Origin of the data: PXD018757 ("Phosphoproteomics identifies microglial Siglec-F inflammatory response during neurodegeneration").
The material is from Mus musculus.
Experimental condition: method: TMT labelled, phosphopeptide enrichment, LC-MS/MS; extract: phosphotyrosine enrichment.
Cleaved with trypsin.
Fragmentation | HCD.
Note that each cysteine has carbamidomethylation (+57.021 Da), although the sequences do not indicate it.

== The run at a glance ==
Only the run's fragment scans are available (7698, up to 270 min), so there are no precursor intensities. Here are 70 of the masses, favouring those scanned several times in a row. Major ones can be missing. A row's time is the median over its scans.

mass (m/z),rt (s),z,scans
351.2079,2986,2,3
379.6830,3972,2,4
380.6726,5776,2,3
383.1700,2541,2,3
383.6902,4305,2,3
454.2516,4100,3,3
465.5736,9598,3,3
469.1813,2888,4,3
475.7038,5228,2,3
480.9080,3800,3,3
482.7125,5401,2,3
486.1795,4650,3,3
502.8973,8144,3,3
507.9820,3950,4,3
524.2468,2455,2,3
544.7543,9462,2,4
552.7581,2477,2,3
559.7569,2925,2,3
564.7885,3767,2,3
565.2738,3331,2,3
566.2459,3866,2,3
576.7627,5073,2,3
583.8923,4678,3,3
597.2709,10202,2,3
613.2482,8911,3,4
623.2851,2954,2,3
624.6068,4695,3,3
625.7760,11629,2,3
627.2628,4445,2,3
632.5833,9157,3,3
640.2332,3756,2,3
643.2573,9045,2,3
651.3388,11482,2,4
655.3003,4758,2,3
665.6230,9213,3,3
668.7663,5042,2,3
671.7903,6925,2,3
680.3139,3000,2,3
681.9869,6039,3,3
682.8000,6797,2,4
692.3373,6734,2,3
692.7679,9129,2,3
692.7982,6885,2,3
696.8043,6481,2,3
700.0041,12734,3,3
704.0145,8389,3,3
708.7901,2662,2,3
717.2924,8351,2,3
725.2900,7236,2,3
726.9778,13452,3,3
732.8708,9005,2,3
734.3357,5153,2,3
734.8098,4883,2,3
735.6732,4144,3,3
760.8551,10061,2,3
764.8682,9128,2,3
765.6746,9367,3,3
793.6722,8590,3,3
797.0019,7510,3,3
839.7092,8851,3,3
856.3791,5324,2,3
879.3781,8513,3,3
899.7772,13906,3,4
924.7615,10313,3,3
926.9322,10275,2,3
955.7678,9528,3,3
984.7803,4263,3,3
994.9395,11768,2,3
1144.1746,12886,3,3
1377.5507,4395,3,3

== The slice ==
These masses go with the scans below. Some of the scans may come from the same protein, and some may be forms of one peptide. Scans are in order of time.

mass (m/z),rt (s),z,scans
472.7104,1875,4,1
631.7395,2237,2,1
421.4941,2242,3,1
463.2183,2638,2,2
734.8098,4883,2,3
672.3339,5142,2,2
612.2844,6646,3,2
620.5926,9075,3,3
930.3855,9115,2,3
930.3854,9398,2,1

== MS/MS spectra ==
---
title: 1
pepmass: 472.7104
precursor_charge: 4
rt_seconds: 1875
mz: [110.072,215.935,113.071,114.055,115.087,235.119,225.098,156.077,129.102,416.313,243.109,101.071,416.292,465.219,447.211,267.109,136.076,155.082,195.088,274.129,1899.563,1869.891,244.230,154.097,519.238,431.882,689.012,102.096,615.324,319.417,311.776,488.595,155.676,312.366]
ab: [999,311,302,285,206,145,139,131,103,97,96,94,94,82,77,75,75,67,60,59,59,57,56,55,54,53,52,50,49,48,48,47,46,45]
Peak labels: nothing assigned
Leading candidate: no reliable match

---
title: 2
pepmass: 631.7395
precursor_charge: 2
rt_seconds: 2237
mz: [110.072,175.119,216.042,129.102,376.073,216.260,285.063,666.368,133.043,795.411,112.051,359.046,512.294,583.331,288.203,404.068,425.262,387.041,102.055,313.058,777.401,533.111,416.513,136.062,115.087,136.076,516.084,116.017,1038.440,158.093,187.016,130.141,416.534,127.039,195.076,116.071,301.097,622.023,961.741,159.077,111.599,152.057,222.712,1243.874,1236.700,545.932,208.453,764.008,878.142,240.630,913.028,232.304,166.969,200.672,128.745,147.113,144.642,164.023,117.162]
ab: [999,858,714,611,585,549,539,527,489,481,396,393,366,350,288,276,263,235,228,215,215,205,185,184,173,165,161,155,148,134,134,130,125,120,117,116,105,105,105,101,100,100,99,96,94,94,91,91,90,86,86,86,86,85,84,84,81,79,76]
Peak labels:
| m/z | ion |
|---|---|
| 175.119 | y1 +R |
| 288.203 | y2 +L |
| 425.262 | y3 +H |
| 512.294 | y4 +S |
| 583.331 | y5 +A |
| 404.068 | b2 +CY[Phospho] |
| 533.111 | b3 +E |
| 158.093 | y1-NH3 |
| 666.368 | y6-CH4SO |
| 795.411 | y7-CH4SO |
| 1038.440 | y8-CH4SO |
| 133.043 | a1 |
| 376.073 | a2 |
| 102.055 | E immonium |
| 110.072 | H immonium |
| 136.076 | Y immonium |
| 216.042 | Y(ph) immonium |
Leading candidate: CY[Phospho]EM[Oxidation]ASHLR (confidence 0.99)
From: Profilin-1 (Pfn1, P62962)

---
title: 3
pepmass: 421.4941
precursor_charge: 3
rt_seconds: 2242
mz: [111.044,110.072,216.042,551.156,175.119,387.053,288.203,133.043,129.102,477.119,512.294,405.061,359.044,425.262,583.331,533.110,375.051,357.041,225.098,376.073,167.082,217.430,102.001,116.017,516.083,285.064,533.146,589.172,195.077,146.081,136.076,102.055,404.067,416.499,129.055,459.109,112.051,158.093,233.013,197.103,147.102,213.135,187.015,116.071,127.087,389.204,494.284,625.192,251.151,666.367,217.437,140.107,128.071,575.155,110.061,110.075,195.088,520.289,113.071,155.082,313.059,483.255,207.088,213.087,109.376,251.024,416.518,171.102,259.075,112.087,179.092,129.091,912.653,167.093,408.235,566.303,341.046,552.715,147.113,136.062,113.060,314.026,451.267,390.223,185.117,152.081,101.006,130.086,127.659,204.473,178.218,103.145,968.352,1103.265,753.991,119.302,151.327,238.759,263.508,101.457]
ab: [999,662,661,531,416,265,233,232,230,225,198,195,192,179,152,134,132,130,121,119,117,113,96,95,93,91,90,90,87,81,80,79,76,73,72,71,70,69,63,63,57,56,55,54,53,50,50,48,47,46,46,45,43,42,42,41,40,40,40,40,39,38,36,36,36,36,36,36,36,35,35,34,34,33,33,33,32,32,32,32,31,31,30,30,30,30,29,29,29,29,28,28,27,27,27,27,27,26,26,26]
The same neutral mass as scan 2, in a different charge state and at about the same time. Recurring here: scan 2's b2, b3, y1, y2, y3, y4 and y5.
Peak labels:
| m/z | ion |
|---|---|
| 175.119 | y1 +R |
| 288.203 | y2 +L |
| 425.262 | y3 +H |
| 213.135 | y3 2+ |
| 512.294 | y4 +S |
| 583.331 | y5 +A |
| 404.067 | b2 +CY[Phospho] |
| 533.110 | b3 +E |
| 158.093 | y1-NH3 |
| 408.235 | y3-NH3 |
| 494.284 | y4-H2O |
| 566.303 | y5-NH3 |
| 666.367 | y6-CH4SO |
| 133.043 | a1 |
| 376.073 | a2 |
| 102.055 | E immonium |
| 110.072 | H immonium |
| 112.087 | R-NH3 immonium |
| 136.076 | Y immonium |
| 216.042 | Y(ph) immonium |
Leading candidate: CY[Phospho]EM[Oxidation]ASHLR (confidence 0.99)
From: Profilin-1 (Pfn1, P62962)

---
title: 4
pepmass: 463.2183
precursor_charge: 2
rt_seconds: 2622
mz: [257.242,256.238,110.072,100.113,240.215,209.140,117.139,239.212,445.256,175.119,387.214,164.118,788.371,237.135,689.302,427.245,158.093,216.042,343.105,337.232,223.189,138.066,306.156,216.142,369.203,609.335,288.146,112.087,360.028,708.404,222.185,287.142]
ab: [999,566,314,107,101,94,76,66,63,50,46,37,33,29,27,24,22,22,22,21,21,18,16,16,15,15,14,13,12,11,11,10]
Peak labels:
| m/z | ion |
|---|---|
| 175.119 | y1 +R |
| 689.302 | y5 |
| 788.371 | y6 +V |
| 237.135 | b2 +HV |
| 158.093 | y1-NH3 |
| 209.140 | a2 |
| 110.072 | H immonium |
| 112.087 | R-NH3 immonium |
| 216.042 | Y(ph) immonium |
Leading candidate: HVY[Phospho]LSAR (confidence 0.98)
From: NADH-cytochrome b5 reductase 1 (Cyb5r1, Q9DB73)

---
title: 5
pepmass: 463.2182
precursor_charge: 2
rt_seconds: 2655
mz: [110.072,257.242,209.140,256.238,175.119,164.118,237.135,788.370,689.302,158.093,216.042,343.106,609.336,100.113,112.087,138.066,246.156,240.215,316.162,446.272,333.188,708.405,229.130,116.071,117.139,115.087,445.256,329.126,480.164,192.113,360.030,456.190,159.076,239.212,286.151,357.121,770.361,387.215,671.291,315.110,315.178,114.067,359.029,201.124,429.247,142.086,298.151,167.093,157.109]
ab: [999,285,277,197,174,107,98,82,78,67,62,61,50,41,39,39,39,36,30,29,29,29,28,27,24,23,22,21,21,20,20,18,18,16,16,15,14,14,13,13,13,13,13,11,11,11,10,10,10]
Same precursor as scan 4. Recurring here: scan 4's b2, y1, y5 and y6.
Peak labels:
| m/z | ion |
|---|---|
| 175.119 | y1 +R |
| 246.156 | y2 +A |
| 333.188 | y3 +S |
| 446.272 | y4 +L |
| 689.302 | y5 +Y[Phospho] |
| 788.370 | y6 +V |
| 237.135 | b2 +HV |
| 480.164 | b3 +Y[Phospho] |
| 157.109 | y1-H2O |
| 158.093 | y1-NH3 |
| 229.130 | y2-NH3 |
| 315.178 | y3-H2O |
| 316.162 | y3-NH3 |
| 429.247 | y4-NH3 |
| 671.291 | y5-H2O |
| 770.361 | y6-H2O |
| 209.140 | a2 |
| 159.076 | internal SA |
| 201.124 | internal LS |
| 315.110 | internal VY[Phospho]-CO |
| 329.126 | internal Y[Phospho]L-CO |
| 343.106 | internal VY[Phospho] |
| 357.121 | internal Y[Phospho]L |
| 456.190 | internal VY[Phospho]L |
| 110.072 | H immonium |
| 112.087 | R-NH3 immonium |
| 216.042 | Y(ph) immonium |
Leading candidate: HVY[Phospho]LSAR (confidence 0.99)
From: NADH-cytochrome b5 reductase 1 (Cyb5r1, Q9DB73)

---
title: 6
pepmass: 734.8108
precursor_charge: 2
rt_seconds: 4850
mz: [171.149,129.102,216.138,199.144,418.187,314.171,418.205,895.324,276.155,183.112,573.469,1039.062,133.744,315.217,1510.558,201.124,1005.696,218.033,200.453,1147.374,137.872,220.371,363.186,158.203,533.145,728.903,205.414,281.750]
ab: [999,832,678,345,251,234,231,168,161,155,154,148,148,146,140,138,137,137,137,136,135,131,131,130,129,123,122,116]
Peak labels:
| m/z | ion |
|---|---|
| 276.155 | y2 +KE |
| 363.186 | y3 +S |
| 895.324 | y7 |
| 199.144 | b2 +VV |
| 314.171 | b3 +D |
| 171.149 | a2 |
| 533.145 | internal AY[Phospho]M[Oxidation]A |
Leading candidate: VVDLM[Oxidation]AY[Phospho]M[Oxidation]ASKE (confidence 0.90)
From: Glyceraldehyde-3-phosphate dehydrogenase (Gapdh, P16858)

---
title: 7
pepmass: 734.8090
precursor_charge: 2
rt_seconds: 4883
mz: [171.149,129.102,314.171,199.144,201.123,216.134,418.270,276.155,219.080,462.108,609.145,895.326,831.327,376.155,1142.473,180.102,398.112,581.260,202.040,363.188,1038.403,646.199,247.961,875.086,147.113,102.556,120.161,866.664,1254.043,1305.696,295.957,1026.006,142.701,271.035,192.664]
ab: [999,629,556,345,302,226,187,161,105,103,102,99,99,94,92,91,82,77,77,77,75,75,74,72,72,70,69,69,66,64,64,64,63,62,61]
Same precursor as scan 6. Shared peaks include scan 6's b2, b3, y2, y3 and y7.
Peak labels:
| m/z | ion |
|---|---|
| 276.155 | y2 +KE |
| 363.188 | y3 +S |
| 581.260 | y5 +M[Oxidation]A |
| 895.326 | y7 +AY[Phospho] |
| 199.144 | b2 +VV |
| 314.171 | b3 +D |
| 831.327 | y7-CH4SO |
| 171.149 | a2 |
| 216.134 | internal SK |
| 219.080 | internal M[Oxidation]A |
| 376.155 | internal DLM[Oxidation] |
| 462.108 | internal M[Oxidation]AY[Phospho] |
| 609.145 | internal M[Oxidation]AY[Phospho]M[Oxidation] |
Leading candidate: VVDLM[Oxidation]AY[Phospho]M[Oxidation]ASKE (confidence 0.99)
From: Glyceraldehyde-3-phosphate dehydrogenase (Gapdh, P16858)

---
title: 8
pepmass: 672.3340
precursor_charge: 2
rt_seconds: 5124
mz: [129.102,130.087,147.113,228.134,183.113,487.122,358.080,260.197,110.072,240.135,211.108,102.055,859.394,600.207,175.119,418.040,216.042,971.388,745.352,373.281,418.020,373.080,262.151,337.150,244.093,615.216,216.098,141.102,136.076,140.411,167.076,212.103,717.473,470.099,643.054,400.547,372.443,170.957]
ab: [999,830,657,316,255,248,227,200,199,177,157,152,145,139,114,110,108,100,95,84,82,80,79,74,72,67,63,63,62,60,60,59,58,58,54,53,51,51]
Peak labels:
| m/z | ion |
|---|---|
| 147.113 | y1 +K |
| 260.197 | y2 +L |
| 373.281 | y3 +L |
| 745.352 | y5 +Y[Phospho]E |
| 859.394 | y6 +N |
| 228.134 | b2 +LN |
| 971.388 | b7 |
| 129.102 | y1-H2O |
| 130.087 | y1-NH3 |
| 211.108 | b2-NH3 |
| 216.098 | internal NE-CO |
| 244.093 | internal NE |
| 358.080 | internal NY[Phospho] |
| 373.080 | internal Y[Phospho]E |
| 487.122 | internal NY[Phospho]E |
| 600.207 | internal NY[Phospho]EL |
| 615.216 | internal EKNY[Phospho] |
| 102.055 | E immonium |
| 136.076 | Y immonium |
| 216.042 | Y(ph) immonium |
Leading candidate: LNEKNY[Phospho]ELLK (confidence 0.99)
From: V-type proton ATPase subunit H (Atp6v1h, Q8BVE3)

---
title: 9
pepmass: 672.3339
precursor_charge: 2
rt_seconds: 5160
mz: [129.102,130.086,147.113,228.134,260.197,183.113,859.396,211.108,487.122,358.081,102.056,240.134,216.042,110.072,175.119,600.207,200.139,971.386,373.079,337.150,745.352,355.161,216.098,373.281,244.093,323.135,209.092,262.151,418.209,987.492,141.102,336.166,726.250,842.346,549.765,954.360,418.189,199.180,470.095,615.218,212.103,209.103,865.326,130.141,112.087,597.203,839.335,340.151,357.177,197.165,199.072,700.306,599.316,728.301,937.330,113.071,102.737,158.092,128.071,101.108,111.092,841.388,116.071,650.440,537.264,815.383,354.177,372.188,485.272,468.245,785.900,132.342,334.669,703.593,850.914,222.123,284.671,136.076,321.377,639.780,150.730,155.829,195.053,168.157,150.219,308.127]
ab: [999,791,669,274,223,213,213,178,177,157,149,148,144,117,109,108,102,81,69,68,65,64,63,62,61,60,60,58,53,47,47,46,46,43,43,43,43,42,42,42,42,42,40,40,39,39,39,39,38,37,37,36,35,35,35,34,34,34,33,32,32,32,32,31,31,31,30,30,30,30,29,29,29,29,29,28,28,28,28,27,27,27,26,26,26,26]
The same precursor as scan 8. Recurring here: that scan's b2, b7, y1, y2, y3, y5 and y6.
Peak labels:
| m/z | ion |
|---|---|
| 147.113 | y1 +K |
| 260.197 | y2 +L |
| 373.281 | y3 +L |
| 745.352 | y5 +Y[Phospho]E |
| 859.396 | y6 +N |
| 987.492 | y7 +K |
| 228.134 | b2 +LN |
| 357.177 | b3 +E |
| 485.272 | b4 +K |
| 599.316 | b5 +N |
| 842.346 | b6 +Y[Phospho] |
| 971.386 | b7 +E |
| 129.102 | y1-H2O |
| 130.086 | y1-NH3 |
| 841.388 | y6-H2O |
| 549.765 | y8-H2O 2+ |
| 211.108 | b2-NH3 |
| 340.151 | b3-NH3 |
| 468.245 | b4-NH3 |
| 954.360 | b7-NH3 |
| 200.139 | a2 |
| 216.098 | internal NE-CO |
| 244.093 | internal NE |
| 354.177 | internal NEK-H2O |
| 358.081 | internal NY[Phospho] |
| 372.188 | internal NEK |
| 373.079 | internal Y[Phospho]E |
| 487.122 | internal NY[Phospho]E |
| 600.207 | internal NY[Phospho]EL |
| 615.218 | internal EKNY[Phospho] |
| 101.108 | K immonium |
| 102.056 | E immonium |
| 136.076 | Y immonium |
| 216.042 | Y(ph) immonium |
Leading candidate: LNEKNY[Phospho]ELLK (confidence 0.99)
From: V-type proton ATPase subunit H (Atp6v1h, Q8BVE3)

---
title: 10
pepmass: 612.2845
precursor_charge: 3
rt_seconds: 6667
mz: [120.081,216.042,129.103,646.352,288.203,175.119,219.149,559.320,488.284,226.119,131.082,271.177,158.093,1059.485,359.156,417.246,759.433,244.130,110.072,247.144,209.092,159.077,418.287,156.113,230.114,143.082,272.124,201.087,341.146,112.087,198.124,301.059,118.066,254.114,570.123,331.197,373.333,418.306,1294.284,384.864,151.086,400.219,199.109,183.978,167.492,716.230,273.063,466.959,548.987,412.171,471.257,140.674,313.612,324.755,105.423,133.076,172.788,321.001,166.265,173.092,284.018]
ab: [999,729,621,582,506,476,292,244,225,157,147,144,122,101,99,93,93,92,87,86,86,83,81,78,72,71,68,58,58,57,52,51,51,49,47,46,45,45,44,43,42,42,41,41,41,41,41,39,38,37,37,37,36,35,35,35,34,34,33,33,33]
Peak labels:
| m/z | ion |
|---|---|
| 175.119 | y1 +R |
| 288.203 | y2 +L |
| 417.246 | y3 +E |
| 488.284 | y4 +A |
| 559.320 | y5 +A |
| 646.352 | y6 +S |
| 759.433 | y7 +I |
| 1059.485 | y9 +GY[Phospho] |
| 247.144 | b2 +VF |
| 158.093 | y1-NH3 |
| 271.177 | y2-NH3 |
| 400.219 | y3-NH3 |
| 471.257 | y4-NH3 |
| 219.149 | a2 |
| 131.082 | internal SA-CO |
| 143.082 | internal AA |
| 159.077 | internal SA |
| 173.092 | internal AE-CO |
| 201.087 | internal AE |
| 230.114 | internal SAA |
| 244.130 | internal DK |
| 254.114 | internal AAE-H2O |
| 272.124 | internal AAE |
| 273.063 | internal GY[Phospho]-CO |
| 301.059 | internal GY[Phospho] |
| 359.156 | internal DKD |
| 112.087 | R-NH3 immonium |
| 120.081 | F immonium |
| 216.042 | Y(ph) immonium |
Leading candidate: VFDKDGNGY[Phospho]ISAAELR (confidence 0.99)
From: Calmodulin-1 (Calm1, P0DP26)

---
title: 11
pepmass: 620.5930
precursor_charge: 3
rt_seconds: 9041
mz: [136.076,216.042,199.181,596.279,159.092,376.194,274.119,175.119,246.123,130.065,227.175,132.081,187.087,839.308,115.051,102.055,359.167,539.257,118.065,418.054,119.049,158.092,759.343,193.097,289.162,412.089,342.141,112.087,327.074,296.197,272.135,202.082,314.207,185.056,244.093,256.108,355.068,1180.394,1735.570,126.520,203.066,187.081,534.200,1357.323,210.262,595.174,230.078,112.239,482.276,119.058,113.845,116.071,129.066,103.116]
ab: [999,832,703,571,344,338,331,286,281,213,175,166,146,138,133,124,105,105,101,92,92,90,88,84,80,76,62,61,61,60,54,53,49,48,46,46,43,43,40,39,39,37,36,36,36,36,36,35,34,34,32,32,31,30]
Peak labels:
| m/z | ion |
|---|---|
| 175.119 | y1 +R |
| 289.162 | y2 +N |
| 376.194 | y3 +S |
| 539.257 | y4 +Y |
| 596.279 | y5 +G |
| 839.308 | y6 +Y[Phospho] |
| 227.175 | b2 +LI |
| 314.207 | b3 +S |
| 158.092 | y1-NH3 |
| 272.135 | y2-NH3 |
| 359.167 | y3-NH3 |
| 1180.394 | y9-NH3 |
| 296.197 | b3-H2O |
| 482.276 | b4-H2O |
| 199.181 | a2 |
| 202.082 | internal SN |
| 230.078 | internal DN |
| 244.093 | internal NE |
| 246.123 | internal SW-CO |
| 256.108 | internal SW-H2O |
| 274.119 | internal SW |
| 102.055 | E immonium |
| 112.087 | R-NH3 immonium |
| 136.076 | Y immonium |
| 159.092 | W immonium |
| 216.042 | Y(ph) immonium |
Leading candidate: LISWYDNEY[Phospho]GYSNR (confidence 0.95)
From: Glyceraldehyde-3-phosphate dehydrogenase (Gapdh, P16858)

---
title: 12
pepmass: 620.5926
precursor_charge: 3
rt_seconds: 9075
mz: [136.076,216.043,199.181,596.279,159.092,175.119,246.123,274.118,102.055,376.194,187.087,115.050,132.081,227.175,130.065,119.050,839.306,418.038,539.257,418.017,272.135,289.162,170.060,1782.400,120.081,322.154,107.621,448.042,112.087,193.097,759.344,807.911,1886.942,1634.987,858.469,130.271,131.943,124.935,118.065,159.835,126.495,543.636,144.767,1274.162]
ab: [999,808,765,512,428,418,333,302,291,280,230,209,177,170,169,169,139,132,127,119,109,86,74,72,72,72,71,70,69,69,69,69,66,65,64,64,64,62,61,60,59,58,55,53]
Same precursor as scan 11. The peaks in common include that scan's b2, y1, y2, y3, y4, y5 and y6.
Peak labels:
| m/z | ion |
|---|---|
| 175.119 | y1 +R |
| 289.162 | y2 +N |
| 376.194 | y3 +S |
| 539.257 | y4 +Y |
| 596.279 | y5 +G |
| 839.306 | y6 +Y[Phospho] |
| 227.175 | b2 +LI |
| 272.135 | y2-NH3 |
| 199.181 | a2 |
| 246.123 | internal SW-CO |
| 274.118 | internal SW |
| 102.055 | E immonium |
| 112.087 | R-NH3 immonium |
| 136.076 | Y immonium |
| 159.092 | W immonium |
| 216.043 | Y(ph) immonium |
Leading candidate: LISWYDNEY[Phospho]GYSNR (confidence 0.70); LISWY[Phospho]DNEYGYSNR (confidence 0.25)
These differ only in where the modification sits.
From: Glyceraldehyde-3-phosphate dehydrogenase (Gapdh, P16858)

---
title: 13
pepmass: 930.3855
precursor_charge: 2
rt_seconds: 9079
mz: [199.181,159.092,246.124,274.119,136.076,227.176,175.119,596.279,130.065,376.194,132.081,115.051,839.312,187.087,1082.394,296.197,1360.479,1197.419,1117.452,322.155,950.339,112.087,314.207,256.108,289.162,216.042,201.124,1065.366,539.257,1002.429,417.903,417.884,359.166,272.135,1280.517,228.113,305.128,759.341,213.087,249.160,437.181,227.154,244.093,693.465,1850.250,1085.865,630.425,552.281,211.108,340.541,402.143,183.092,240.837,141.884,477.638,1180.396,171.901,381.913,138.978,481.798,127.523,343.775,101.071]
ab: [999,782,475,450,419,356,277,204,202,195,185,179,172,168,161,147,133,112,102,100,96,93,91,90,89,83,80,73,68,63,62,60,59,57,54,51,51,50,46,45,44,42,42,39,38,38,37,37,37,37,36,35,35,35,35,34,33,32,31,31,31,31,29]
The same neutral mass as scan 11, at another charge. Shared peaks include that scan's b2, b3, y1, y2, y3, y4, y5 and y6.
Peak labels:
| m/z | ion |
|---|---|
| 175.119 | y1 +R |
| 289.162 | y2 +N |
| 376.194 | y3 +S |
| 539.257 | y4 +Y |
| 596.279 | y5 +G |
| 839.312 | y6 +Y[Phospho] |
| 1082.394 | y8 +NE |
| 1197.419 | y9 +D |
| 1360.479 | y10 +Y |
| 227.176 | b2 +LI |
| 314.207 | b3 +S |
| 272.135 | y2-NH3 |
| 359.166 | y3-NH3 |
| 950.339 | y7-H2O |
| 1065.366 | y8-NH3 |
| 1180.396 | y9-NH3 |
| 296.197 | b3-H2O |
| 199.181 | a2 |
| 201.124 | internal IS |
| 244.093 | internal NE |
| 246.124 | internal SW-CO |
| 256.108 | internal SW-H2O |
| 274.119 | internal SW |
| 437.181 | internal SWY |
| 112.087 | R-NH3 immonium |
| 136.076 | Y immonium |
| 159.092 | W immonium |
| 216.042 | Y(ph) immonium |
Leading candidate: LISWYDNEY[Phospho]GYSNR (confidence 0.99)
From: Glyceraldehyde-3-phosphate dehydrogenase (Gapdh, P16858)

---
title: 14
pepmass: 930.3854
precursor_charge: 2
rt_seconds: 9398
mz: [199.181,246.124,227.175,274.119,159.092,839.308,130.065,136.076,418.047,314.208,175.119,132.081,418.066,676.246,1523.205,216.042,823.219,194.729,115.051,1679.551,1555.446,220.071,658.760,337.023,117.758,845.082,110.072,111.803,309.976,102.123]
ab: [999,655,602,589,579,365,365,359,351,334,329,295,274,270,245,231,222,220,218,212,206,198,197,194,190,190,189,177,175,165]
The same precursor as scan 13, but 5 min later. A modification may sit on another residue here, which would move the fragments between the two sites. The peaks in common include scan 13's b2, b3, y1 and y6.
Peak labels:
| m/z | ion |
|---|---|
| 175.119 | y1 +R |
| 676.246 | y5 |
| 839.308 | y6 +Y |
| 227.175 | b2 +LI |
| 314.208 | b3 +S |
| 199.181 | a2 |
| 136.076 | Y immonium |
| 159.092 | W immonium |
| 216.042 | Y(ph) immonium |
Leading candidate: LISWYDNEYGY[Phospho]SNR (confidence 0.85)
From: Glyceraldehyde-3-phosphate dehydrogenase (Gapdh, P16858)

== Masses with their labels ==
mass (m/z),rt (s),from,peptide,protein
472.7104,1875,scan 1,no label,-
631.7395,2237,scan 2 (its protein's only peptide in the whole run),CY[Phospho]EM[Oxidation]ASHLR,Pfn1 (rests on one peptide)
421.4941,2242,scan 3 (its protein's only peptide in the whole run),CY[Phospho]EM[Oxidation]ASHLR,Pfn1 (rests on one peptide)
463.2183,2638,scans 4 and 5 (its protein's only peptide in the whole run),HVY[Phospho]LSAR,Cyb5r1 (rests on one peptide)
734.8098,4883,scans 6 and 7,VVDLM[Oxidation]AY[Phospho]M[Oxidation]ASKE,Gapdh
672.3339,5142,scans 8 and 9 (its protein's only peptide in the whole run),LNEKNY[Phospho]ELLK,Atp6v1h (rests on one peptide)
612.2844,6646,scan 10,VFDKDGNGY[Phospho]ISAAELR,Calm1
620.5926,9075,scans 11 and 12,LISWYDNEY[Phospho]GYSNR,Gapdh
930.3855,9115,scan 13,LISWYDNEY[Phospho]GYSNR,Gapdh
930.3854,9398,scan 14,LISWYDNEYGY[Phospho]SNR,Gapdh

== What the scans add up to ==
- Scans 6, 7, 11, 12, 13 and 14: 2 peptides of Glyceraldehyde-3-phosphate dehydrogenase (Gapdh, P16858). These scans cover residues 308-333 of its 333 residues.